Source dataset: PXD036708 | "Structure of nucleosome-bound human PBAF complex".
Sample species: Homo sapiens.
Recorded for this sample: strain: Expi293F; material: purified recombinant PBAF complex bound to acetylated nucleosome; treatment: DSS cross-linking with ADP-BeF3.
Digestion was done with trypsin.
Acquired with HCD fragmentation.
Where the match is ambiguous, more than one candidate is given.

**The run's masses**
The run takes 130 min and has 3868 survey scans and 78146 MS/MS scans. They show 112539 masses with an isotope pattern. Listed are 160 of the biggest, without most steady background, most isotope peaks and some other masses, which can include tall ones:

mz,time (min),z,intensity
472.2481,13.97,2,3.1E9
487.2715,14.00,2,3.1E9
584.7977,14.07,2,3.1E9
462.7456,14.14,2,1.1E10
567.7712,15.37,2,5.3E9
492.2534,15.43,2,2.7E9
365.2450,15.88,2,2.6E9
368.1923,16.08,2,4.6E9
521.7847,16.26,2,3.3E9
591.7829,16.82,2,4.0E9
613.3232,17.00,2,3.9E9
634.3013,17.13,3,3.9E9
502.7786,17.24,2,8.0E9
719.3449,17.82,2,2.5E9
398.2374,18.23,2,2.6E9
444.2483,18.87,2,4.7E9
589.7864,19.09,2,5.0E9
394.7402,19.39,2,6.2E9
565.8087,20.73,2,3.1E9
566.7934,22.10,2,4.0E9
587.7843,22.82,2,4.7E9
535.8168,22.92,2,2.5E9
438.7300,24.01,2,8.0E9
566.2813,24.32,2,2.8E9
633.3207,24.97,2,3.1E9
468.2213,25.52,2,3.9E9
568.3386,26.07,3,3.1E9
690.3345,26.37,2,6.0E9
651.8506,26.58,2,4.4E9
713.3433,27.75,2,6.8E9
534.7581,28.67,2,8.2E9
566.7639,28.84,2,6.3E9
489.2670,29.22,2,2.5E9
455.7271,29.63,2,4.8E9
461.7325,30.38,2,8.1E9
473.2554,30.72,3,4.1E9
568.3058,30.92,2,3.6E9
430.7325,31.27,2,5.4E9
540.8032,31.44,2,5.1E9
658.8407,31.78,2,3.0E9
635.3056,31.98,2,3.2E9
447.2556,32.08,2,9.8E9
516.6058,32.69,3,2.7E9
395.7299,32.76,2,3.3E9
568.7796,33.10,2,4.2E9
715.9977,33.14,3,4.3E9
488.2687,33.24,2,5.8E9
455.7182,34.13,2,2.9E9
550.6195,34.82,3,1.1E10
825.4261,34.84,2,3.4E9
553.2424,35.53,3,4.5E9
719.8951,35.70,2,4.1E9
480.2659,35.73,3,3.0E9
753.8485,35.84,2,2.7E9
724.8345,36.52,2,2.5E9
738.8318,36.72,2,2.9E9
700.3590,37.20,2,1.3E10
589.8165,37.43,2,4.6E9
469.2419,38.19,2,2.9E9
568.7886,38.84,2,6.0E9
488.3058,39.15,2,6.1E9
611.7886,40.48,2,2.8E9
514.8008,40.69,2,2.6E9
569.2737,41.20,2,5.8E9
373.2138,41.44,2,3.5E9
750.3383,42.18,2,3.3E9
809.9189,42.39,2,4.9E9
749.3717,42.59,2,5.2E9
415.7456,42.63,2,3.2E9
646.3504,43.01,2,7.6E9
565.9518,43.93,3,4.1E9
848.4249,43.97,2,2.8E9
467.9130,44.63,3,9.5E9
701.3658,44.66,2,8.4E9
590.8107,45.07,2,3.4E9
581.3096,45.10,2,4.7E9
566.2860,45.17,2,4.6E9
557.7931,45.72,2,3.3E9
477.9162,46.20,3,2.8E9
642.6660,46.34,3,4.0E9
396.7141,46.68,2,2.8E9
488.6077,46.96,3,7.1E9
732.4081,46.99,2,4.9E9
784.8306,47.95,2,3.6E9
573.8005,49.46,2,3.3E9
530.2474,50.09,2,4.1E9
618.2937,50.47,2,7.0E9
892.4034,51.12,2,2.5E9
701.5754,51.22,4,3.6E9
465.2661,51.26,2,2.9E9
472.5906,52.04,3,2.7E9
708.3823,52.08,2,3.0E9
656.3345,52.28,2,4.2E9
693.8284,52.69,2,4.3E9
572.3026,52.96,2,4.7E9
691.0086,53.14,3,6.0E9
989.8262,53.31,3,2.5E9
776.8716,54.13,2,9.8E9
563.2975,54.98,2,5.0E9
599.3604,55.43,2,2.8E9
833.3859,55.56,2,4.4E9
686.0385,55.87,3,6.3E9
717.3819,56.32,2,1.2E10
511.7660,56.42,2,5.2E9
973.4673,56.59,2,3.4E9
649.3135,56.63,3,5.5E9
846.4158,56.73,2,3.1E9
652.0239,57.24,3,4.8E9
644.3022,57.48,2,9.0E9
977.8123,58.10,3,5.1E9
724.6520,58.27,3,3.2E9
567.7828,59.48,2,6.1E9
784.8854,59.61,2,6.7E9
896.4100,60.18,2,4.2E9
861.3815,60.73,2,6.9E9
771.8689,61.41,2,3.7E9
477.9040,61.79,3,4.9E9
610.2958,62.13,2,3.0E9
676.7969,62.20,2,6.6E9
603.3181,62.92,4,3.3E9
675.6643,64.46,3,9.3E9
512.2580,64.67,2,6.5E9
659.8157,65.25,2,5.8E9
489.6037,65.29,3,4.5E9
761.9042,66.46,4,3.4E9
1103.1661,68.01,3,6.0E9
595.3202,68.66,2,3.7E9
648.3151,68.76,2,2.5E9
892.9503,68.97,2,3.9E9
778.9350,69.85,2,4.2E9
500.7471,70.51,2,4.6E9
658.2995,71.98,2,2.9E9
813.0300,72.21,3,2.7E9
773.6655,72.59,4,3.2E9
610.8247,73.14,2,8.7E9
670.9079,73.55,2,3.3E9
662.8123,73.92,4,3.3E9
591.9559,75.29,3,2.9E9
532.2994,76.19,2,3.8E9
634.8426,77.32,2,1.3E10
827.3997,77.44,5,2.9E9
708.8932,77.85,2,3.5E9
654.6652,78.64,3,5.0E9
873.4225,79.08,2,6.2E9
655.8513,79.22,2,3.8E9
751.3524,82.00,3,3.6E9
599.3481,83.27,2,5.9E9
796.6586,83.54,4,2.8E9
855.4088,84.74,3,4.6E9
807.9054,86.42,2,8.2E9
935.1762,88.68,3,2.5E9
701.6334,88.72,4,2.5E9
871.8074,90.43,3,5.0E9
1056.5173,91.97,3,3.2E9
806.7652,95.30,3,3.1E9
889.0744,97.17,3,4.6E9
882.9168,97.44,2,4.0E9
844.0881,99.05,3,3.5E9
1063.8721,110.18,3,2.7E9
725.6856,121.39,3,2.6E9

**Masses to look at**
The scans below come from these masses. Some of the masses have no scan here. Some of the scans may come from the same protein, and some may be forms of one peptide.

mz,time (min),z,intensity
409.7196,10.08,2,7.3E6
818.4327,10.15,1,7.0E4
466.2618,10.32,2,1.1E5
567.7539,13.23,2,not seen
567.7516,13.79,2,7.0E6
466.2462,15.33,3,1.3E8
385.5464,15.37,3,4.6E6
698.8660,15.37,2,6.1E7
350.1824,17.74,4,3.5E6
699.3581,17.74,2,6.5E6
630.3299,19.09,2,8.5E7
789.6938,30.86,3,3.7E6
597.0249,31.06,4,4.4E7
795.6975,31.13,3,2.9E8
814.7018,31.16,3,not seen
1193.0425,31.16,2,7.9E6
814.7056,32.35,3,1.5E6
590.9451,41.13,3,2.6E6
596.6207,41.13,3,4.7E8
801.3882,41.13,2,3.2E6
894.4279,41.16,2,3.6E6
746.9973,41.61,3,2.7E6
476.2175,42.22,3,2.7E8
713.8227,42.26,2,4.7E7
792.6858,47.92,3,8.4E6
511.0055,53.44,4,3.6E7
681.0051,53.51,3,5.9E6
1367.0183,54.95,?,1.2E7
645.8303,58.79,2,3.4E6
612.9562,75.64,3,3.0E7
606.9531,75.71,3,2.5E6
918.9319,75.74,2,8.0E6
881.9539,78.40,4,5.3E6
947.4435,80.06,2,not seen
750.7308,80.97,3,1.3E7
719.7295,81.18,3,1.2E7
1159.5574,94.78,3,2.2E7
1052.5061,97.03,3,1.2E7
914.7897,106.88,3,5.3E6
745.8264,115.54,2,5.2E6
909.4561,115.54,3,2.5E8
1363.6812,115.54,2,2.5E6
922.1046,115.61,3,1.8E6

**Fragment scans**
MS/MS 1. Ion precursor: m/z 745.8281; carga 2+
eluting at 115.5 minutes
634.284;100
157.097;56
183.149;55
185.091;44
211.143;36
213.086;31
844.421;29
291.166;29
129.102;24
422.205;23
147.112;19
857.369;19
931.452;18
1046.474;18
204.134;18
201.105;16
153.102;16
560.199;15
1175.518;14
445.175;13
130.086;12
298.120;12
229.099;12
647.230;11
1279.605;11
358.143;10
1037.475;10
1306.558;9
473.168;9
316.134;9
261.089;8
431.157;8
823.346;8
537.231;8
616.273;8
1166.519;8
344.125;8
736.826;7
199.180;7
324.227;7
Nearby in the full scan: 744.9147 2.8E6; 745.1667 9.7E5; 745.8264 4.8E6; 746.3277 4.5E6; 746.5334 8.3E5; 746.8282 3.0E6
Peptide: SPMEDSPIPDMSGK - almost certain, 99%
From: Transcriptional adapter 3 (TADA3, O75528)
Peak assignments:
y1-H2O	129.10
y1-NH3	130.09
y1	147.11
a2	157.10
internal PI-CO	183.15
b2	185.09
internal PM-CO	201.11
y2	204.13
internal PI	211.14
internal PD	213.09
internal PM	229.10
internal ME	261.09
y3	291.17
b3-H2O	298.12
b3	316.13
internal PDM	344.13
internal PME	358.14
y4	422.21
internal PDMS	431.16
b4	445.18
internal PMED	473.17
y5	537.23
b5	560.20
y6-H2O	616.27
y6	634.28
b6	647.23
p-H2O++	736.83
y8	844.42
b8	857.37
y9	931.45
y10	1046.47
y11	1175.52
y12	1306.56

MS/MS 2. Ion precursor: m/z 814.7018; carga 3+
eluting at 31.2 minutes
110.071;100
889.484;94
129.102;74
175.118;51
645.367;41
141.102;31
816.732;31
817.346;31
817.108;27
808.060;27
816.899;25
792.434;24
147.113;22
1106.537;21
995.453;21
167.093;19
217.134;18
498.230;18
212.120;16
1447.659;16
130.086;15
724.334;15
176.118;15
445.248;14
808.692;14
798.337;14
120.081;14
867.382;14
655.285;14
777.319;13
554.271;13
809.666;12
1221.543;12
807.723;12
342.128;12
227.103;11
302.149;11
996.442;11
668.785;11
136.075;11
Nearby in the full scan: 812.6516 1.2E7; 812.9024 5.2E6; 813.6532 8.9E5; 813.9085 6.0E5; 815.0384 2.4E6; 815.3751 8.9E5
Peptide: KSEAQH[Carbamidomethyl]EQPEDGC[Carbamidomethyl]PFGALTQR - less likely, 25%; alternatively KSEAQHE[Carbamidomethyl]QPEDGC[Carbamidomethyl]PFGALTQR - less likely, 5%; alternatively KSE[Carbamidomethyl]AQHEQPEDGC[Carbamidomethyl]PFGALTQR - less likely, 5%; alternatively something else - more likely than not, 65%
From: Transcriptional adapter 3 (TADA3, O75528), if the peptide is right
Peak assignments for the first candidate:
Imm-H	110.07
Imm-F	120.08
y1	175.12
internal PE	227.10
internal PFG	302.15
internal PED	342.13
y8++	445.25
b8++	498.23
y6	645.37
b11++	668.79
y13++	724.33
b13++	777.32
y7	792.43
p-H2O+++	808.69
b7	867.38
y8	889.48
b8	995.45
y10	1106.54
b10	1221.54
y13	1447.66

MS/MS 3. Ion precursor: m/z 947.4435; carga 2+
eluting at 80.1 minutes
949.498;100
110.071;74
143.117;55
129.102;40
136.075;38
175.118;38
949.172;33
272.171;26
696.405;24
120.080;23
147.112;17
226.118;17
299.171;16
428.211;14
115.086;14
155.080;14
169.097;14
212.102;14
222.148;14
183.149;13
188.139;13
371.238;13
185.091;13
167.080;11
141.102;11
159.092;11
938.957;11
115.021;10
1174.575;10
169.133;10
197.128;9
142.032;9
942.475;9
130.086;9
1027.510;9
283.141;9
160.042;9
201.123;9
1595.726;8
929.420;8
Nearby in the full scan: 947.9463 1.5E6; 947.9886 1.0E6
Peptide: [Carbamidomethyl]-IQEYEFTDDPIDVPR - more likely than not, 70%; alternatively something else - less likely, 30%
From: Transcriptional adapter 3 (TADA3, O75528), if the peptide is right
Peak assignments:
Imm-F	120.08
Imm-Y	136.08
a1	143.12
y1	175.12
y2	272.17
b2	299.17
y3	371.24
b3	428.21
y6	696.41
y9	1027.51
y10	1174.58
y13	1595.73

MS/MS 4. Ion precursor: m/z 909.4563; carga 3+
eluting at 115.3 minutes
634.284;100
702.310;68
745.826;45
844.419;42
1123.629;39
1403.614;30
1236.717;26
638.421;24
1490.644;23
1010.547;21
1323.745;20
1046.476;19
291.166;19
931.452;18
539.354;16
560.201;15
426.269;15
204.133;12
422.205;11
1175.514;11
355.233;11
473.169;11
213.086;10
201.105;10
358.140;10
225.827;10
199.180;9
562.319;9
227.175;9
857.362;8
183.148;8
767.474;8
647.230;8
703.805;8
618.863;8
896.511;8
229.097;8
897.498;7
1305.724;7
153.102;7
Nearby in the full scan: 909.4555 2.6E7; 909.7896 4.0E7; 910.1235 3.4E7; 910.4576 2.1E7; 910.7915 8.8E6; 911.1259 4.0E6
Relative to scan 1, this peptide measures about 1235.71 Da heavier. The two peak together, so the shorter may have broken off the longer in the ion source. Shared peaks include that scan's y2, y3, y4, y6, y8, y9, y10 and y11.
Peptide: LLQALVEENIISPMEDSPIPDMSGK - almost certain, 99%
From: Transcriptional adapter 3 (TADA3, O75528)
Peak assignments:
a2	199.18
y2	204.13
internal PD	213.09
b2	227.18
y3	291.17
b3	355.23
internal PME	358.14
y4	422.21
b4	426.27
internal PMED	473.17
b5	539.35
internal PMEDS	560.20
y6	634.28
b6	638.42
y13++	702.31
y14++	745.83
y8	844.42
b8	896.51
y9	931.45
b9	1010.55
y10	1046.48
b10	1123.63
y11	1175.51
b11	1236.72
b12-H2O	1305.72
b12	1323.75
y13	1403.61
y14	1490.64

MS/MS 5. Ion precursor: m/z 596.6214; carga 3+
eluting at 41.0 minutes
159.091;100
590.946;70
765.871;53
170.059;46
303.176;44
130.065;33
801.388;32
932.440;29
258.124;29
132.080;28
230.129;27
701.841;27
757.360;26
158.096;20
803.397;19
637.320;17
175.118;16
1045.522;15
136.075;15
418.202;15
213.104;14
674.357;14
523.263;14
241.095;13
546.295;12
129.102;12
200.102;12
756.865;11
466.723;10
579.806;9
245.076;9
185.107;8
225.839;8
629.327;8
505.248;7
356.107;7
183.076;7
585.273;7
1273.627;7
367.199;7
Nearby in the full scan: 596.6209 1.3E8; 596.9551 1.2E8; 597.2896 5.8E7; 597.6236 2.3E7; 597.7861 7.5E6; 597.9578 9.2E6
Peptide: WAQEDLLEEQKDGAR - almost certain, 99%
From: Transcriptional adapter 3 (TADA3, O75528)
Peak assignments:
Imm-W	159.09
y1	175.12
internal AQ	200.10
a2	230.13
internal ED	245.08
b2	258.12
y3	303.18
y4	418.20
y8++	466.72
y9++	523.26
y5	546.30
y10++	579.81
p-NH3+++	590.95
y11++	637.32
y6	674.36
y12++	701.84
y13-H2O++	756.87
y13-NH3++	757.36
y13++	765.87
y14++	801.39
y7	803.40
y8	932.44
y9	1045.52
y11	1273.63

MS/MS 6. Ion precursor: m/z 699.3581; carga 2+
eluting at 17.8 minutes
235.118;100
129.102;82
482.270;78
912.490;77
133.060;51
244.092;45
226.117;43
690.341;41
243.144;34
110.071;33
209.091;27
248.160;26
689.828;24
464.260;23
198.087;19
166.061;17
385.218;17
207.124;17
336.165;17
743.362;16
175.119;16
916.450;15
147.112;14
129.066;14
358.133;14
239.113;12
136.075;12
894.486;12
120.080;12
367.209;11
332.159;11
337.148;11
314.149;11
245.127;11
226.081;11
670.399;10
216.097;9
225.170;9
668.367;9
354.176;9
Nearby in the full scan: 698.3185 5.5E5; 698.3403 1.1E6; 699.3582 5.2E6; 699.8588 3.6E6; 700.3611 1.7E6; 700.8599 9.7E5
Peptide: N[Deamidated]QNKPFSVPHTK - highly likely, 90%; alternatively NQ[Deamidated]NKPFSVPHTK - less likely, 10%
From: Transcriptional adapter 3 (TADA3, O75528)
Peak assignments for the first candidate:
Imm-H	110.07
Imm-F	120.08
y1-H2O	129.10
y1	147.11
a2	216.10
b2-H2O	226.08
b2	244.09
y2	248.16
internal PFS-H2O	314.15
internal PFS	332.16
internal PHT	336.17
b3	358.13
y3-H2O	367.21
y3	385.22
y4-H2O	464.26
y4	482.27
y6	668.37
y8-H2O	894.49
y8	912.49
b8	916.45

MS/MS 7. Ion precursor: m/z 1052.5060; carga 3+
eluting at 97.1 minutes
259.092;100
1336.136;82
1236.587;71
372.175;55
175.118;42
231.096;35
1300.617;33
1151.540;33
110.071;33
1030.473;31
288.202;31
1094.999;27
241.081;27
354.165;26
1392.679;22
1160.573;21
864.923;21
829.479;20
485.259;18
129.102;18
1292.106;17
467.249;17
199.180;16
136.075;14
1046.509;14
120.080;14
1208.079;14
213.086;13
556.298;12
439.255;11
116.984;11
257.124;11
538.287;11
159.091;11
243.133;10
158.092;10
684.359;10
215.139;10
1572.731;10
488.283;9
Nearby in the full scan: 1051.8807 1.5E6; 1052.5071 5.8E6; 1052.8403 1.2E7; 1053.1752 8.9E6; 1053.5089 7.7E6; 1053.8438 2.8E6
Peptide: EELIAQGLLESEDRPAEDSEDEVLAELR - almost certain, 99%
From: Transcriptional adapter 3 (TADA3, O75528)
Peak assignments:
y1-NH3	158.09
y1	175.12
internal EL-CO	215.14
a2	231.10
b2-H2O	241.08
internal EL	243.13
internal AQG	257.12
b2	259.09
y2	288.20
b3-H2O	354.17
b3	372.18
b4-H2O	467.25
b4	485.26
y4	488.28
b5-H2O	538.29
b5	556.30
b6	684.36
y7	829.48
y15++	864.92
y18++	1030.47
p-H2O+++	1046.51
y19++	1095.00
y20++	1151.54
y10	1160.57
y21++	1208.08
y22++	1236.59
y23-NH3++	1292.11
y23++	1300.62
y24++	1336.14
y25++	1392.68
y14	1572.73

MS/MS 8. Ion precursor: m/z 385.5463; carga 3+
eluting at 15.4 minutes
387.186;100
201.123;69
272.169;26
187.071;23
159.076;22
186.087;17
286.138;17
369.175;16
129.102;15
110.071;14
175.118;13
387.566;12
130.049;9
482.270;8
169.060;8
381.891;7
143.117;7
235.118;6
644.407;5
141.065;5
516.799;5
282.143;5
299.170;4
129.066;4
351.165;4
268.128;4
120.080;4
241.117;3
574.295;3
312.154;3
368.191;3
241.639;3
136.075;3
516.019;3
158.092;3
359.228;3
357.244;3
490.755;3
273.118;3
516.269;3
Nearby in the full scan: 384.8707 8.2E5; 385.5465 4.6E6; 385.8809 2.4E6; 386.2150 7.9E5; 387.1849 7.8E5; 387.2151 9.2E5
Peptide: unknown

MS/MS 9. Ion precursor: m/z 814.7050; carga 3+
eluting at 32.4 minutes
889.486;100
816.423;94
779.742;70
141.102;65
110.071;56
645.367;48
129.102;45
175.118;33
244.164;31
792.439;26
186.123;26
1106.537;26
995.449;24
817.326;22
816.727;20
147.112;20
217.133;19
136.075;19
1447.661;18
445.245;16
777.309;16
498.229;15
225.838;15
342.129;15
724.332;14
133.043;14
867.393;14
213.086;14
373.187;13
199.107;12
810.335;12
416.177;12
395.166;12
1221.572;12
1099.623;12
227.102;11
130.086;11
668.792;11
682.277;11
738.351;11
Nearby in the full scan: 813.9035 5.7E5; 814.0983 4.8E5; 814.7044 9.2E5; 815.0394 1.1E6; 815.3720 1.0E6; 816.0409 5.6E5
Peptide: KSEAQH[Carbamidomethyl]EQPEDGC[Carbamidomethyl]PFGALTQR - about even, 40%; alternatively [Carbamidomethyl]-KSEAQHEQPEDGC[Carbamidomethyl]PFGALTQR - less likely, 20%; alternatively K[Carbamidomethyl]SEAQHEQPEDGC[Carbamidomethyl]PFGALTQR - less likely, 10%; alternatively KSE[Carbamidomethyl]AQHEQPEDGC[Carbamidomethyl]PFGALTQR - less likely, 10%; alternatively something else - less likely, 20%
From: Transcriptional adapter 3 (TADA3, O75528)
Peak assignments for the first candidate:
Imm-H	110.07
Imm-C(cam)	133.04
y1	175.12
b2-NH3	199.11
internal PE	227.10
internal PED	342.13
internal PFGA	373.19
internal SEAQ	416.18
y8++	445.25
b8++	498.23
y6	645.37
b11++	668.79
y13++	724.33
b6	738.35
b13++	777.31
y7	792.44
b14-NH3++	817.33
b7	867.39
y8	889.49
b8	995.45
y10	1106.54
y13	1447.66

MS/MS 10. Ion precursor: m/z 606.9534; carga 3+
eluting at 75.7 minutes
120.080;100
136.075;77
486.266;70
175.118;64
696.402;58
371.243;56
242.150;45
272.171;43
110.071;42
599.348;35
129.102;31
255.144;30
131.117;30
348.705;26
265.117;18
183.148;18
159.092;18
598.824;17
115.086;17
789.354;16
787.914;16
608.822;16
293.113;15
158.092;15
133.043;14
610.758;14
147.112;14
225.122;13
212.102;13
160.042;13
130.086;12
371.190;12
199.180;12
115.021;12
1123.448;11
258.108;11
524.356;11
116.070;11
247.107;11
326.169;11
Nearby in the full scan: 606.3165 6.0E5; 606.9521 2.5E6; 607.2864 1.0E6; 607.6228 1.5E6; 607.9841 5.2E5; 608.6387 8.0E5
Peptide: IQEYEFT[Dehydrated]DDPIDVPR - less likely, 30%; alternatively IQEYEFTD[Dehydrated]DPIDVPR - less likely, 20%; alternatively IQEYEFTDD[Dehydrated]PIDVPR - less likely, 20%; alternatively IQEYE[Dehydrated]FTDDPIDVPR - less likely, 15%; alternatively something else - less likely, 15%
From: Transcriptional adapter 3 (TADA3, O75528)
Peak assignments for the first candidate:
Imm-F	120.08
Imm-Y	136.08
y1-NH3	158.09
y1	175.12
b2-NH3	225.12
b2	242.15
y2-NH3	255.14
internal QE	258.11
internal EY-CO	265.12
y2	272.17
internal EY	293.11
internal DPI	326.17
y6++	348.71
b3	371.19
y3	371.24
y4	486.27
y5	599.35
y6	696.40
y13++	789.35
b9	1123.45

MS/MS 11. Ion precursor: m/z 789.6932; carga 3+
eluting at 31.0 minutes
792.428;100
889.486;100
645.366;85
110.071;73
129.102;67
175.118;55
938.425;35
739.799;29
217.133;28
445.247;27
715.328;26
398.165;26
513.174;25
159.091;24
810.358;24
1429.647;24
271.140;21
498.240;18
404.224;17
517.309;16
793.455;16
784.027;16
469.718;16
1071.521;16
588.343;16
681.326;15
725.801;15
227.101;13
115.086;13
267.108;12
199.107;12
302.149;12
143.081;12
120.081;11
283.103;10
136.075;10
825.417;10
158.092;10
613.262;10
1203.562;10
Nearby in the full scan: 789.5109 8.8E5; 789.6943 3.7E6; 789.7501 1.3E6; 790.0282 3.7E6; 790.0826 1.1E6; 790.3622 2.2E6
Peptide: KSEAQHEQPED[Dehydrated]GC[Carbamidomethyl]PFGALTQR - more likely than not, 80%; alternatively KSEAQHEQPE[Dehydrated]DGC[Carbamidomethyl]PFGALTQR - less likely, 5%; alternatively something else - less likely, 15%
From: Transcriptional adapter 3 (TADA3, O75528)
Peak assignments for the first candidate:
Imm-H	110.07
Imm-F	120.08
y1-NH3	158.09
y1	175.12
b2-NH3	199.11
internal PE	227.10
internal HE	267.11
internal PFG	302.15
y3	404.22
y8++	445.25
b8++	469.72
y4	517.31
y5	588.34
y6	645.37
b6	681.33
y13++	715.33
b13++	739.80
y7	792.43
y8	889.49
b8	938.43
y11	1203.56
y13	1429.65

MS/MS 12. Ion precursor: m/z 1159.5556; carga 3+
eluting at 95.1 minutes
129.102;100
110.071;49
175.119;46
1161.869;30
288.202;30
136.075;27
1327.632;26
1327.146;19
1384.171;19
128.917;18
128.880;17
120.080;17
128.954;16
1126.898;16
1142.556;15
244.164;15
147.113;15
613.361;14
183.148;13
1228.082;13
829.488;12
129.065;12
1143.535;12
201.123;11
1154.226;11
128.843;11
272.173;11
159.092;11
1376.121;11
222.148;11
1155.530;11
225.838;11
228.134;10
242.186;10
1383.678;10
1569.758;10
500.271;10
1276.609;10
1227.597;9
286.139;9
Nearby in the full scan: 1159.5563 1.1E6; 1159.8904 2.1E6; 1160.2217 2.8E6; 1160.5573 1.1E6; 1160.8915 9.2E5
Peptide: IKEELIAQGLLESEDRPAEDS[Phospho]EDEVLAELR - more likely than not, 80%; alternatively something else - less likely, 20%
From: Transcriptional adapter 3 (TADA3, O75528), if the peptide is right
Peak assignments:
y1	175.12
b2	242.19
y2	288.20
b4	500.27
b5	613.36
p-H3PO4+++	1126.90
y24++	1376.12
y25-H3PO4++	1383.68
y25-H3PO4++ isotope	1384.17

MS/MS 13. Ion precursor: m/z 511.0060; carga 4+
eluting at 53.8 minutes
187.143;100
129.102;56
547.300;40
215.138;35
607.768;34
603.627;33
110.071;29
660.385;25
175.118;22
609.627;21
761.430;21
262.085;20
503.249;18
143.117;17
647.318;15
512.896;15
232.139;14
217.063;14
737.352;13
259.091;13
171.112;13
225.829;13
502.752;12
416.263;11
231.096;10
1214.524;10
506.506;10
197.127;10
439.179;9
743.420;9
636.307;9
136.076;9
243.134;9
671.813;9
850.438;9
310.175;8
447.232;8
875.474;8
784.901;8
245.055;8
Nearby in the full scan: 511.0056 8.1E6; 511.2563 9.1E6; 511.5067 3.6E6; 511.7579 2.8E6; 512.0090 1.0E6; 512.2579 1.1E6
Peptide: TLEELLKPPEDEAEHYK - highly likely, 90%
From: Transcriptional adapter 3 (TADA3, O75528)
Peak assignments:
Imm-H	110.07
y1-H2O	129.10
Imm-Y	136.08
a2	187.14
b2-H2O	197.13
b2	215.14
internal EE-CO	231.10
internal LE	243.13
internal EE	259.09
y2	310.18
internal PPED	439.18
y3	447.23
p-H2O++++	506.51
y10++	607.77
y15+++	609.63
y5	647.32
y11++	671.81
y13++	784.90
y10	1214.52

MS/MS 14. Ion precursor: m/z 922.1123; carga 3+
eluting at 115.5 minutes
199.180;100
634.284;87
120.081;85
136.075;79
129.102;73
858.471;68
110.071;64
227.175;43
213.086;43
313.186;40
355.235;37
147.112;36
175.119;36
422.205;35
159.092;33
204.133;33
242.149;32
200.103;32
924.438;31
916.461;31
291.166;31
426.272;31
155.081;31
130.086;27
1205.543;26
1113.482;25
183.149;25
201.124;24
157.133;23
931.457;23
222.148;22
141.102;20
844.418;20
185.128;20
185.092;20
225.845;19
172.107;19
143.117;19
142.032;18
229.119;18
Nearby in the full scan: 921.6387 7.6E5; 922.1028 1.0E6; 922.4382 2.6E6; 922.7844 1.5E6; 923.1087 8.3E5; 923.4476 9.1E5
Peptide: LLQALVEENIISPM[Oxidation]EDSPIPDMSGK and a sodium ion in place of a proton (+21.982 Da), position not fixed by the fragments - about even, 40%; alternatively something else - about even, 60%
From: Transcriptional adapter 3 (TADA3, O75528), if the peptide is right
Peak assignments:
y1-H2O	129.10
y1-NH3	130.09
y1	147.11
a2	199.18
y2	204.13
b2	227.18
y3	291.17
internal LQA	313.19
b3	355.24
y4	422.21
b4	426.27
y6	634.28
y8	844.42
y9	931.46
y20++	1113.48
y22++	1205.54

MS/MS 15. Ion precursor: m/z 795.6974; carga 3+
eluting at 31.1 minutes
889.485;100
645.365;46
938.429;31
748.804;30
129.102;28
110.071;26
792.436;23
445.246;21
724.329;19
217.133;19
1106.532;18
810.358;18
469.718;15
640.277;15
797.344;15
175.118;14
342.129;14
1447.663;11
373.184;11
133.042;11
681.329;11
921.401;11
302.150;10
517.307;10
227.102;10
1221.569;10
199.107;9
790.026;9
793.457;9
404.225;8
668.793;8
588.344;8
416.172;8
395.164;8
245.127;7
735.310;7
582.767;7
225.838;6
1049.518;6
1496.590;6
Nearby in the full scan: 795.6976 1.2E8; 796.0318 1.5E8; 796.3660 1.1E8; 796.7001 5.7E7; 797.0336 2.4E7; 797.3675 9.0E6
Peptide: KSEAQHEQPEDGC[Carbamidomethyl]PFGALTQR - almost certain, 99%
From: Transcriptional adapter 3 (TADA3, O75528)
Peak assignments:
Imm-H	110.07
Imm-C(cam)	133.04
y1	175.12
b2-NH3	199.11
internal PF-CO	217.13
internal PE	227.10
internal PF	245.13
internal PFG	302.15
internal PED	342.13
internal PFGA	373.18
internal QHE	395.16
y3	404.23
y8++	445.25
b8++	469.72
y4	517.31
b10++	582.77
y5	588.34
b11++	640.28
y6	645.37
b12++	668.79
b6	681.33
y13++	724.33
b13++	748.80
p-NH3+++	790.03
y7	792.44
b14++	797.34
b7	810.36
y8	889.49
y16++	921.40
b8	938.43
y9	1049.52
y10	1106.53
y11	1221.57
y13	1447.66
b13	1496.59

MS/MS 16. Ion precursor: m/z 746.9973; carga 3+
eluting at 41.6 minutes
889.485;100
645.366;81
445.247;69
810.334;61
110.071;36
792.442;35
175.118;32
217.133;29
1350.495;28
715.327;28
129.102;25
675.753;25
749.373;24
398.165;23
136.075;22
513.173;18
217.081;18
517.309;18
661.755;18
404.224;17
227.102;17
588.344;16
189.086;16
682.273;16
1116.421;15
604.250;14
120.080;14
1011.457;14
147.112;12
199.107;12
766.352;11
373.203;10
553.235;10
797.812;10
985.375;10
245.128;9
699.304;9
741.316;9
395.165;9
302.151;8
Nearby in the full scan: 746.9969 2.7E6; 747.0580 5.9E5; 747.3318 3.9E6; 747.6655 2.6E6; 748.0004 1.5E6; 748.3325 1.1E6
Compared with scan 15, this peptide measures about 146.10 Da lighter. Shared peaks include scan 15's y1, y3, y4, y5, y6, y8 and y8++. Moved by the same mass, divided by the ion's charge: that scan's b13 to 1350.50 (b12 here), b13++ to 675.75 (b12++ here).
Peptide: SEAQHEQPED[Dehydrated]GC[Carbamidomethyl]PFGALTQR - about even, 60%; alternatively SEAQHEQPE[Dehydrated]DGC[Carbamidomethyl]PFGALTQR - less likely, 25%; alternatively something else - less likely, 15%
From: Transcriptional adapter 3 (TADA3, O75528)
Peak assignments for the first candidate:
Imm-H	110.07
Imm-F	120.08
y1	175.12
a2	189.09
internal PE-CO	199.11
b2	217.08
internal PF-CO	217.13
internal PE	227.10
internal PF	245.13
internal PFG	302.15
internal QHE	395.17
b4-H2O	398.17
y3	404.22
y8++	445.25
y4	517.31
b5	553.24
y5	588.34
y6	645.37
b12++	675.75
b6	682.27
y13++	715.33
p-NH3+++	741.32
b14++	797.81
b7	810.33
y8	889.49
b10-NH3	1116.42
b12	1350.50

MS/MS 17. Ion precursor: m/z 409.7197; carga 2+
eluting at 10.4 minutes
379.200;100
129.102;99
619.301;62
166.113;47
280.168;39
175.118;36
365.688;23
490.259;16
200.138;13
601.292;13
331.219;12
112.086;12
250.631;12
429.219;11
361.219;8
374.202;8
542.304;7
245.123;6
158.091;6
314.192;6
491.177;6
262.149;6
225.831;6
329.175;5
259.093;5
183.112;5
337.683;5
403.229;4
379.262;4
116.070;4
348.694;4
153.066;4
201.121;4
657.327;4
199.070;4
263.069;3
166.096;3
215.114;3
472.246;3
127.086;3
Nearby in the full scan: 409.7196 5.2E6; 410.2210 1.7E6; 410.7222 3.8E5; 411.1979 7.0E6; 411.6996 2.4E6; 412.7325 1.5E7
Peptide: AKEEVSR - almost certain, 99%
From: Transcriptional adapter 3 (TADA3, O75528)
Peak assignments:
Imm-R-NH3	112.09
y1-NH3	158.09
y1	175.12
b2-NH3	183.11
b2	200.14
y2-NH3	245.12
y2	262.15
y3	361.22
y6-NH3++	365.69
y6++	374.20
y4-H2O	472.25
y4	490.26
y5-H2O	601.29
y5	619.30

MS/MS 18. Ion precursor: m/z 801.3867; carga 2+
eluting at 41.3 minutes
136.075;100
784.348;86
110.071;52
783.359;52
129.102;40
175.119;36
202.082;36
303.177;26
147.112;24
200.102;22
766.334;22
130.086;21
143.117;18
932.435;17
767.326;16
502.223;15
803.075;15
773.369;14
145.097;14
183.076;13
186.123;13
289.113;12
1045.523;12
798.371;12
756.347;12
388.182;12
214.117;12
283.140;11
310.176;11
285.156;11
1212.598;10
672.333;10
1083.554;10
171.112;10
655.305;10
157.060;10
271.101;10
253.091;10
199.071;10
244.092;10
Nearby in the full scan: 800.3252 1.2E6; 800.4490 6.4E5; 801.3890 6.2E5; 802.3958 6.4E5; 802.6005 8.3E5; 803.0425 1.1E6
Relative to scan 5, this peptide measures about 186.08 Da lighter. The two peak together, so the shorter may have broken off the longer in the ion source. Shared peaks include scan 5's y1, y3, y8 and y9.
Peptide: AQEDLLEEQKDGAR - more likely than not, 80%; alternatively something else - less likely, 20%
From: Transcriptional adapter 3 (TADA3, O75528), if the peptide is right
Peak assignments:
y1	175.12
b2-NH3	183.08
b2	200.10
y3	303.18
y8	932.44
y9	1045.52

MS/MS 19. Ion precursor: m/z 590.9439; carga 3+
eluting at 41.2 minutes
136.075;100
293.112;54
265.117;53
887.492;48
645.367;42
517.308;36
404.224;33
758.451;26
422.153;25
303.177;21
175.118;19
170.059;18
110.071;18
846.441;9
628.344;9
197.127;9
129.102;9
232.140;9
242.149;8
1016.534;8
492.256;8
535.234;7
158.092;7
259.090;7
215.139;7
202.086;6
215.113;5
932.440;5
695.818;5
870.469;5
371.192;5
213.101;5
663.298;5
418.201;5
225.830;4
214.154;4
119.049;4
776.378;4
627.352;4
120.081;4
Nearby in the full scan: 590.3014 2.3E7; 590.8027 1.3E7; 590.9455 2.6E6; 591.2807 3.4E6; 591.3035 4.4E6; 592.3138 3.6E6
Peptide: WAQ[Ammonia-loss]EDLLEEQKDGAR - less likely, 35%; alternatively something else - more likely than not, 65%
From: Transcriptional adapter 3 (TADA3, O75528), if the peptide is right
Peak assignments:
y1-NH3	158.09
y1	175.12
y3	303.18
y4	418.20
y8	932.44

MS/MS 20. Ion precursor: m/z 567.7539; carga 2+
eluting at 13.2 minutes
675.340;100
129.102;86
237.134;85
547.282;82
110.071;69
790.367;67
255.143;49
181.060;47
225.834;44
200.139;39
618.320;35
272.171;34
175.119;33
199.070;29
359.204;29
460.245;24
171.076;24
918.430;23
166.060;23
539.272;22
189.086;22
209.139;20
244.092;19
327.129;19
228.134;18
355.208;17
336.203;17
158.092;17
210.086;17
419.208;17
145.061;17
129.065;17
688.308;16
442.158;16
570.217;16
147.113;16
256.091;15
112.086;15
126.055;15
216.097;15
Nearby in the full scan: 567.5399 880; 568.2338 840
Peptide: ESGADGASTSPR - almost certain, 99%
From: Transcriptional adapter 3 (TADA3, O75528)
Peak assignments:
Imm-R-NH3	112.09
internal GA	129.07
internal SG	145.06
y1-NH3	158.09
y1	175.12
a2	189.09
b2-H2O	199.07
internal SGA	216.10
internal GAD	244.09
y2-NH3	255.14
b3-H2O	256.09
y2	272.17
b4-H2O	327.13
y3	359.20
b5-H2O	442.16
y5	547.28
b7-H2O	570.22
y6	618.32
y7	675.34
y8	790.37
y10	918.43

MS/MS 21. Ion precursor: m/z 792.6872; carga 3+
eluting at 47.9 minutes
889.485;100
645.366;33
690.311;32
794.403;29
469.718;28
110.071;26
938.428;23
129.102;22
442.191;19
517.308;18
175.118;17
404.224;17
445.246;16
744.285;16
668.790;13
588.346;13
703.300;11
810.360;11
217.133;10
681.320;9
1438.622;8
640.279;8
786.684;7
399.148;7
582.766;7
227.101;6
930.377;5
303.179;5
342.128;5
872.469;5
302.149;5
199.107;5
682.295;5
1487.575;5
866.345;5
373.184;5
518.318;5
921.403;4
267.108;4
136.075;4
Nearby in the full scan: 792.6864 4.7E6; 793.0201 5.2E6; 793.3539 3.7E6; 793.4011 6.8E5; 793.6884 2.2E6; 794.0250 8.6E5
Compared with scan 15, this peptide measures about 9.03 Da lighter. Recurring here: that scan's b12++, y1, y3, y4, y5, y6, y8 and y8++. Shifted by that mass, divided by the ion's charge: that scan's b13 to 1487.58, b13++ to 744.29, y13 to 1438.62.
Peptide: KSEAQHEQPEDGC[Trioxidation]PFGALTQR - highly likely, 90%
From: Transcriptional adapter 3 (TADA3, O75528)
Peak assignments:
Imm-H	110.07
y1	175.12
b2-NH3	199.11
internal PE	227.10
internal HE	267.11
internal PFG	302.15
y2	303.18
internal PED	342.13
internal PFGA	373.18
internal PEDG	399.15
y3	404.22
y8++	445.25
b8++	469.72
y4	517.31
b10++	582.77
y5	588.35
b11++	640.28
y6	645.37
b12++	668.79
b13++	744.29
p-H2O+++	786.68
b15++	866.35
y8	889.49
b8-NH3	921.40
b17++	930.38
b8	938.43
y13	1438.62
b13	1487.58

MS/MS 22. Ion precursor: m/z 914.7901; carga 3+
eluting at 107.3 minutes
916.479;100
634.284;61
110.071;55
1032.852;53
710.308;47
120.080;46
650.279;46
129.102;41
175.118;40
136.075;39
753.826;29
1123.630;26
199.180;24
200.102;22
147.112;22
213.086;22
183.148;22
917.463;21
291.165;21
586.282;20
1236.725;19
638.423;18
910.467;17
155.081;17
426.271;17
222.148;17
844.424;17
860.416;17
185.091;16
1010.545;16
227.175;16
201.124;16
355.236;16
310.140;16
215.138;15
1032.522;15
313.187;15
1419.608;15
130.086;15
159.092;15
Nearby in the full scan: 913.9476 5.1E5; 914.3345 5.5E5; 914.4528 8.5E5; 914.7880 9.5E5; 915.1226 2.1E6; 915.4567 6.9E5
Relative to scan 4, this peptide measures about 16.00 Da heavier. The peaks in common include that scan's b2, b3, b4, b6, b9, b10, b11 and y3. Moved by the same mass, divided by the ion's charge: scan 4's y6 to 650.28, y8 to 860.42, y13 to 1419.61, y13++ to 710.31, y14++ to 753.83.
Peptide: LLQALVEENIISPMEDSPIPDM[Oxidation]SGK - about even, 55%; alternatively LLQALVEENIISPM[Oxidation]EDSPIPDMSGK - about even, 45%
From: Transcriptional adapter 3 (TADA3, O75528)
Peak assignments for the first candidate:
y1-H2O	129.10
y1-NH3	130.09
y1	147.11
a2	199.18
b2	227.18
y3	291.17
internal LQA	313.19
b3	355.24
b4	426.27
y6-CH4SO	586.28
b6	638.42
y6	650.28
y13++	710.31
y14++	753.83
y8	860.42
b9	1010.55
b10	1123.63
b11	1236.73
y13	1419.61

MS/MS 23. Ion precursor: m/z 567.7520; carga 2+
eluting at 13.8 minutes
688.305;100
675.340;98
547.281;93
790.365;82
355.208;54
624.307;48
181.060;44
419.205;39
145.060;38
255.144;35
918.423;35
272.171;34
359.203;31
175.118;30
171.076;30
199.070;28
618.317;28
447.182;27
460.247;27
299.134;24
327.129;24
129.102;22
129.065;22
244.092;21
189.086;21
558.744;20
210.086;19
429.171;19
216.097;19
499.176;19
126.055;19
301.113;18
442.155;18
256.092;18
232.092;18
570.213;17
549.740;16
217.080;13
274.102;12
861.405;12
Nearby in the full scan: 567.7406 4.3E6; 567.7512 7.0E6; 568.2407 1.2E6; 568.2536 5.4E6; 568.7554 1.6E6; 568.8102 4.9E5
Same precursor as scan 20. Shared peaks include that scan's y1, y2, y3, y5, y6, y7, y8 and y10.
Peptide: ESGADGASTSPR - almost certain, 99%
From: Transcriptional adapter 3 (TADA3, O75528)
Peak assignments:
internal GA	129.07
internal SG	145.06
y1	175.12
a2	189.09
b2-H2O	199.07
internal SGA	216.10
b2	217.08
internal GAD	244.09
y2-NH3	255.14
b3-H2O	256.09
y2	272.17
b3	274.10
internal GADG	301.11
b4-H2O	327.13
y3	359.20
b5-H2O	442.16
y4	460.25
b6-H2O	499.18
y5	547.28
p-H2O++	558.74
b7-H2O	570.21
y6	618.32
y7	675.34
y8	790.37
y9	861.41
y10	918.42

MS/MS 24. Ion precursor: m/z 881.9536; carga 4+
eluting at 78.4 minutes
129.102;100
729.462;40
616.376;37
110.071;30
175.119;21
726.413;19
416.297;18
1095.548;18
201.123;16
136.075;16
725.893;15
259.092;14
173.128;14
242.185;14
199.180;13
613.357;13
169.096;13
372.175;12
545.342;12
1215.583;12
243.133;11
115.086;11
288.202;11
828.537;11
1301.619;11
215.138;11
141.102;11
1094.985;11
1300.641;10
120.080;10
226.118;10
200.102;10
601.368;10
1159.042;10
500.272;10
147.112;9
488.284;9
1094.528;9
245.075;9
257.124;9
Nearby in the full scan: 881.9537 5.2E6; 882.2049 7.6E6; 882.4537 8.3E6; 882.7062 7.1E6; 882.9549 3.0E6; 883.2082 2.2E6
Peptide: IKEELIAQGLLESEDRPAEDSEDEVLAELRK - highly likely, 90%
From: Transcriptional adapter 3 (TADA3, O75528)
Peak assignments:
y1-H2O	129.10
y1	147.11
b2	242.19
internal AQG	257.12
internal EEL	372.18
y3	416.30
b4	500.27
y4	545.34
b5	613.36
y5	616.38
y6	729.46
y7	828.54
y19++	1094.53
y20++	1159.04
y21++	1215.58
y23++	1300.64

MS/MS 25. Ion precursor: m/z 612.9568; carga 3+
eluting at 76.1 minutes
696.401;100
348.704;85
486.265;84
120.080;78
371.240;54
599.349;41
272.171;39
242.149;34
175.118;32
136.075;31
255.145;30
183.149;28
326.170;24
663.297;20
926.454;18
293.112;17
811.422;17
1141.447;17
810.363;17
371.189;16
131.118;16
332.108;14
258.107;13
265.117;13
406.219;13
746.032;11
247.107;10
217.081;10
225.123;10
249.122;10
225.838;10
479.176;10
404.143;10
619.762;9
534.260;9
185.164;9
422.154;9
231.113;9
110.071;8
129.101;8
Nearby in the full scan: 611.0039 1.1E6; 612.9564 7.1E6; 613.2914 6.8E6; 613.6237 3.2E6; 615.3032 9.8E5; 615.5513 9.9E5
Peptide: IQEYEFTDDPIDVPR - almost certain, 99%
From: Transcriptional adapter 3 (TADA3, O75528)
Peak assignments:
Imm-F	120.08
Imm-Y	136.08
y1	175.12
internal TD	217.08
b2-NH3	225.12
internal FT-H2O	231.11
b2	242.15
internal FT	249.12
y2-NH3	255.15
internal QE	258.11
internal EY-CO	265.12
y2	272.17
internal EY	293.11
internal DPI	326.17
internal TDD	332.11
y6++	348.70
b3	371.19
y3	371.24
internal EYE-H2O	404.14
y7++	406.22
internal EYE	422.15
internal FTDD	479.18
y4	486.27
y5	599.35
b5	663.30
y6	696.40
b6	810.36
y7	811.42
y8	926.45

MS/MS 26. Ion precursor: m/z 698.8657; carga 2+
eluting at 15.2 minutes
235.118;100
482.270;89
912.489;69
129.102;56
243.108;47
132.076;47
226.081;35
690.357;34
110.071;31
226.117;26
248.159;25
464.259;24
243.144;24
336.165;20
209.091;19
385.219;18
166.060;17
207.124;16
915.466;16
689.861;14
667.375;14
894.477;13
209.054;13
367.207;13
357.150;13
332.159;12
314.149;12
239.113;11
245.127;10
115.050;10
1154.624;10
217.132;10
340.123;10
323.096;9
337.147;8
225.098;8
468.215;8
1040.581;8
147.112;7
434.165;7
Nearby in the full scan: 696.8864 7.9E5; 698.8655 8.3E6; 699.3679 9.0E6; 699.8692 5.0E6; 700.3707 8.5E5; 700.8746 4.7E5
Against scan 6, the neutral mass is about 0.98 Da lighter. Recurring here: that scan's y1, y2, y3, y4 and y8. Moved by the same mass: that scan's b2 to 243.11, b3 to 357.15, b8 to 915.47.
Peptide: NQNKPFSVPHTK - almost certain, 99%
From: Transcriptional adapter 3 (TADA3, O75528)
Peak assignments:
Imm-H	110.07
y1-H2O	129.10
y1	147.11
internal PH-CO	207.12
internal PF-CO	217.13
b2-H2O	225.10
b2-NH3	226.08
internal PH	235.12
internal HT	239.11
b2	243.11
internal NK	243.14
internal PF	245.13
y2	248.16
internal PFS-H2O	314.15
internal PFS	332.16
internal PHT	336.17
b3-NH3	340.12
b3	357.15
y3-H2O	367.21
y3	385.22
y4-H2O	464.26
b4-NH3	468.22
y4	482.27
p-H2O++	689.86
p-NH3++	690.36
y8-H2O	894.48
y8	912.49
b8	915.47
y9	1040.58
y10	1154.62

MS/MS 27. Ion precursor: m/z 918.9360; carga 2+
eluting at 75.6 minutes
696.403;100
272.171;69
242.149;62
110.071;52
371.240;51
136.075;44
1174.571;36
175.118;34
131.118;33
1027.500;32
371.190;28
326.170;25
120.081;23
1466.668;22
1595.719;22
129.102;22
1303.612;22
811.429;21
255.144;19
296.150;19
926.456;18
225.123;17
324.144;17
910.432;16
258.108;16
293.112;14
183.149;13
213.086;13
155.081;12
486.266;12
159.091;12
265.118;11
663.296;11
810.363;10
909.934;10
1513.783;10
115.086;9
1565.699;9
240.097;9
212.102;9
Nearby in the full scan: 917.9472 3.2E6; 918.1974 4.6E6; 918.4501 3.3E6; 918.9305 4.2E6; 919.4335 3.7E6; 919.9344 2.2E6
Same neutral mass as scan 25, in a different charge state and at about the same time. Recurring here: that scan's b6, y1, y2, y3, y4, y6, y7 and y8.
Peptide: IQEYEFTDDPIDVPR - almost certain, 99%
From: Transcriptional adapter 3 (TADA3, O75528)
Peak assignments:
Imm-F	120.08
Imm-Y	136.08
y1	175.12
internal DP	213.09
b2-NH3	225.12
internal QE-H2O	240.10
b2	242.15
y2-NH3	255.14
internal QE	258.11
internal EY-CO	265.12
y2	272.17
internal EY	293.11
internal DPI	326.17
b3	371.19
y3	371.24
y4	486.27
b5	663.30
y6	696.40
b6	810.36
y7	811.43
p-H2O++	909.93
p-H2O++ isotope	910.43
y8	926.46
y9	1027.50
y10	1174.57
y11	1303.61
y12	1466.67
b13	1565.70
y13	1595.72

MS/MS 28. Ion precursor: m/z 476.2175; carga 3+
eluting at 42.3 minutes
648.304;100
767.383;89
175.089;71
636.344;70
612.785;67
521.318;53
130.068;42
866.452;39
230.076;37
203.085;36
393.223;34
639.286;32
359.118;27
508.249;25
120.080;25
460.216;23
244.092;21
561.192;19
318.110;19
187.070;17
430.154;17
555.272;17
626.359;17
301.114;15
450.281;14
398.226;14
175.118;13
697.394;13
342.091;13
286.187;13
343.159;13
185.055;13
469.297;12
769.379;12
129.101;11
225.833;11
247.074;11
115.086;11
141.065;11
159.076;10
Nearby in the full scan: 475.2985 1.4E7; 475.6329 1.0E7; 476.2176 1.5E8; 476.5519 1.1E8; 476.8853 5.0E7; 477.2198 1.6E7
Peptide: MADNEVMDAFRK - almost certain, 99%
From: Transcriptional adapter 3 (TADA3, O75528)
Peak assignments:
Imm-F	120.08
y1-H2O	129.10
internal AD-CO	159.08
a2	175.09
internal AD	187.07
b2	203.09
internal DN	230.08
internal NE	244.09
internal MD	247.07
y2-NH3	286.19
internal ADN	301.11
b3	318.11
internal NEV	343.16
internal DNE	359.12
internal ADNE	430.15
y3	450.28
y4	521.32
y9++	555.27
b5	561.19
y10++	612.79
y5	636.34
y11++	648.30
y6	767.38
y7	866.45

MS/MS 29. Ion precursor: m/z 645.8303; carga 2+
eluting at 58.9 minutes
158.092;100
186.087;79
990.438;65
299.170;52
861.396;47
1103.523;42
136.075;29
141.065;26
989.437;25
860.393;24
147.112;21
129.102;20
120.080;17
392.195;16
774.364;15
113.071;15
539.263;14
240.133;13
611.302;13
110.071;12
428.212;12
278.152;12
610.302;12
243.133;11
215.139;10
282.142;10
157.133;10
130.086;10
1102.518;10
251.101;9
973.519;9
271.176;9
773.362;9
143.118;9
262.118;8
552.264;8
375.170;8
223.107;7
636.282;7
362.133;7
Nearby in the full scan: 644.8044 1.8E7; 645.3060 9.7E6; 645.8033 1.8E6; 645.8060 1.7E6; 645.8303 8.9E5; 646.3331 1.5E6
Peptide: GLM[Oxidation]GPLTELDTK - highly likely, 90%
From: Transcriptional adapter 3 (TADA3, O75528)
Peak assignments:
y1-H2O	129.10
y1-NH3	130.09
a2	143.12
y1	147.11
b4	375.17
y10-NH3++	552.26
y9	973.52
y10-NH3	1103.52
Probably mixed in: NALESYAFNMK [z=2] - b2 186.09, y2 278.15, b3 299.17, y3 392.20, b4 428.21, y4 539.26, y5 610.30, y6 773.36, y7 860.39, y8 989.44, y9 1102.52

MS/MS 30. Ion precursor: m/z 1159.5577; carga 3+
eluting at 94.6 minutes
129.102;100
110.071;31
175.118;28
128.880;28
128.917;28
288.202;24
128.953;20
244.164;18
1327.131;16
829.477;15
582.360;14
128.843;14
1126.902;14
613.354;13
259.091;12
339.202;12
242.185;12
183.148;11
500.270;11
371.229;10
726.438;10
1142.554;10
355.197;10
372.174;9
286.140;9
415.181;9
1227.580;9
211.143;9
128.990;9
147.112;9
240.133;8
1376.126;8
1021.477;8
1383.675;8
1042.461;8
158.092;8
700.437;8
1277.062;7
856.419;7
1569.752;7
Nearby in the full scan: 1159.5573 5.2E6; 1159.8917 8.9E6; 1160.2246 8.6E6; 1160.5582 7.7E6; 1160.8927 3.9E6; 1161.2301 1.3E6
Relative to scan 24, the neutral mass is about 48.13 Da lighter. Shared peaks include that scan's b2, b4 and b5.
Peptide: IKEELIAQGLLESEDRPAEDS[Phospho]EDEVLAELR - more likely than not, 80%; alternatively IKEELIAQGLLES[Phospho]EDRPAEDSEDEVLAELR - less likely, 5%; alternatively something else - less likely, 15%
From: Transcriptional adapter 3 (TADA3, O75528)
Peak assignments for the first candidate:
y1-NH3	158.09
y1	175.12
b2	242.19
y2	288.20
b3	371.23
internal EEL	372.17
b4	500.27
b5	613.35
y6	700.44
b6	726.44
y7	829.48
p-H3PO4+++	1126.90
y22-H3PO4++	1227.58
y24-H3PO4++	1327.13
y24++	1376.13
y25-H3PO4++	1383.68

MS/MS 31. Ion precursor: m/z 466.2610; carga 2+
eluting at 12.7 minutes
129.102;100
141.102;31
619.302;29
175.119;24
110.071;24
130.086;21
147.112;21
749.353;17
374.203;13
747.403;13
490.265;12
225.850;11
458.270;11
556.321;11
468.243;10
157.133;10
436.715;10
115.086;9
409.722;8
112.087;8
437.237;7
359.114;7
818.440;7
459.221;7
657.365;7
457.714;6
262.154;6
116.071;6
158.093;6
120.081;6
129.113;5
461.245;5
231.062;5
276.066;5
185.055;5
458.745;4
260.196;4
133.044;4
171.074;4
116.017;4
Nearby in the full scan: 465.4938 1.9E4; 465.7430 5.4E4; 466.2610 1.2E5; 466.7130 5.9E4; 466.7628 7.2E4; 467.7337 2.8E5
Compared with scan 17, this peptide measures about 113.08 Da heavier. The peaks in common include scan 17's y1, y2, y4, y5 and y6++.
Peptide: LAKEEVSR - almost certain, 99%
From: Transcriptional adapter 3 (TADA3, O75528)
Peak assignments:
Imm-R-NH3	112.09
Imm-R	129.11
a2	157.13
y1-NH3	158.09
y1	175.12
y2	262.15
y6++	374.20
y7++	409.72
y4	490.27
y5	619.30
y6	747.40
y7	818.44

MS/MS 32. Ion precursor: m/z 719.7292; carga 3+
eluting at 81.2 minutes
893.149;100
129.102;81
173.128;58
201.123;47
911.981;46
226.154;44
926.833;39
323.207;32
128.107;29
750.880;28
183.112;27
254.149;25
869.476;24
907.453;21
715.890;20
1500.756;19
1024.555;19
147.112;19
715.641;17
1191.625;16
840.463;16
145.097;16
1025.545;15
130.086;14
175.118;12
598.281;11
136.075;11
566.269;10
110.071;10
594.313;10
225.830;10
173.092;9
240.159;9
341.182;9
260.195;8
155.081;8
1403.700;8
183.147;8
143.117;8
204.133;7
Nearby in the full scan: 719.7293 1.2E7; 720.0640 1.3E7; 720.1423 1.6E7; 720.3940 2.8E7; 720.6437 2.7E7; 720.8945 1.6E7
Peptide: KGLMGPLTELDTKDVDALLK - about even, 60%; alternatively something else - about even, 40%
From: Transcriptional adapter 3 (TADA3, O75528), if the peptide is right
Peak assignments:
y1-H2O	129.10
y1-NH3	130.09
y1	147.11
y2	260.20

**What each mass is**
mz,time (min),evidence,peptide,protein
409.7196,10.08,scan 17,AKEEVSR,TADA3
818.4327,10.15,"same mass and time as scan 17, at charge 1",AKEEVSR,TADA3
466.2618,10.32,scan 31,LAKEEVSR,TADA3
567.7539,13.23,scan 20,ESGADGASTSPR,TADA3
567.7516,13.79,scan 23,ESGADGASTSPR,TADA3
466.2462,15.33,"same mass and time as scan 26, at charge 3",NQNKPFSVPHTK,TADA3
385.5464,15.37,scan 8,unknown,-
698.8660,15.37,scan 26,NQNKPFSVPHTK,TADA3
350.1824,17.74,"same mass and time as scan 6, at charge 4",N[Deamidated]QNKPFSVPHTK (site uncertain),TADA3
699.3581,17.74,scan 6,N[Deamidated]QNKPFSVPHTK (site uncertain),TADA3
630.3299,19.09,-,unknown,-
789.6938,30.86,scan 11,KSEAQHEQPED[Dehydrated]GC[Carbamidomethyl]PFGALTQR (site uncertain),TADA3
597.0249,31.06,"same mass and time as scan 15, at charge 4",KSEAQHEQPEDGC[Carbamidomethyl]PFGALTQR,TADA3
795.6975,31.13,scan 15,KSEAQHEQPEDGC[Carbamidomethyl]PFGALTQR,TADA3
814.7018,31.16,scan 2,KSEAQH[Carbamidomethyl]EQPEDGC[Carbamidomethyl]PFGALTQR (only a guess),"TADA3, if the peptide is right"
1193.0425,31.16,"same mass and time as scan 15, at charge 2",KSEAQHEQPEDGC[Carbamidomethyl]PFGALTQR,TADA3
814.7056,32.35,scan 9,KSEAQH[Carbamidomethyl]EQPEDGC[Carbamidomethyl]PFGALTQR (site uncertain),TADA3
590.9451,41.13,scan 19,WAQ[Ammonia-loss]EDLLEEQKDGAR (only a guess),"TADA3, if the peptide is right"
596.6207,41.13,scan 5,WAQEDLLEEQKDGAR,TADA3
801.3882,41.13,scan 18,AQEDLLEEQKDGAR (uncertain),"TADA3, if the peptide is right"
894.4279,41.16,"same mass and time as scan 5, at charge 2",WAQEDLLEEQKDGAR,TADA3
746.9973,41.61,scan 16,SEAQHEQPED[Dehydrated]GC[Carbamidomethyl]PFGALTQR (site uncertain),TADA3
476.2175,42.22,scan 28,MADNEVMDAFRK,TADA3
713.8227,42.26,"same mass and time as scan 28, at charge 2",MADNEVMDAFRK,TADA3
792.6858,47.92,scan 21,KSEAQHEQPEDGC[Trioxidation]PFGALTQR,TADA3
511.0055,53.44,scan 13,TLEELLKPPEDEAEHYK,TADA3
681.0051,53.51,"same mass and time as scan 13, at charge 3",TLEELLKPPEDEAEHYK,TADA3
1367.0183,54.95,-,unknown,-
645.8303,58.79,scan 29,GLM[Oxidation]GPLTELDTK,TADA3
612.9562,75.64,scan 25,IQEYEFTDDPIDVPR,TADA3
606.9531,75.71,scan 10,IQEYEFT[Dehydrated]DDPIDVPR (site uncertain),TADA3
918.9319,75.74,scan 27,IQEYEFTDDPIDVPR,TADA3
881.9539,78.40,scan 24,IKEELIAQGLLESEDRPAEDSEDEVLAELRK,TADA3
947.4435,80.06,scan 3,[Carbamidomethyl]-IQEYEFTDDPIDVPR (uncertain),"TADA3, if the peptide is right"
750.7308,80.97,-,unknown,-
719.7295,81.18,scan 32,KGLMGPLTELDTKDVDALLK (uncertain),"TADA3, if the peptide is right"
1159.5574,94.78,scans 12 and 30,IKEELIAQGLLESEDRPAEDS[Phospho]EDEVLAELR (uncertain),"TADA3, if the peptide is right"
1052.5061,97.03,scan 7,EELIAQGLLESEDRPAEDSEDEVLAELR,TADA3
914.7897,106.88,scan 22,LLQALVEENIISPMEDSPIPDM[Oxidation]SGK (site uncertain),TADA3
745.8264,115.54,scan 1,SPMEDSPIPDMSGK,TADA3
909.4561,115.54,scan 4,LLQALVEENIISPMEDSPIPDMSGK,TADA3
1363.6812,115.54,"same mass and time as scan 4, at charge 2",LLQALVEENIISPMEDSPIPDMSGK,TADA3
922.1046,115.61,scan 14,LLQALVEENIISPM[Oxidation]EDSPIPDMSGK + a sodium ion in place of a proton (+21.982 Da) (site open) (only a guess),"TADA3, if the peptide is right"

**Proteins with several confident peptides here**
- Scans 1, 4, 5, 6, 7, 9, 10, 11, 13, 15, 16, 17, 20, 21, 22, 23, 24, 25, 26, 27, 28, 29, 30 and 31: 16 peptides of Transcriptional adapter 3 (TADA3, O75528). These scans cover residues 130-144, 172-188, 200-214, 224-235, 243-312, 318-348, 370-377 and 386-397 of its 432 residues. Scans 2, 3, 12, 14, 18, 19 and 32 may belong here too.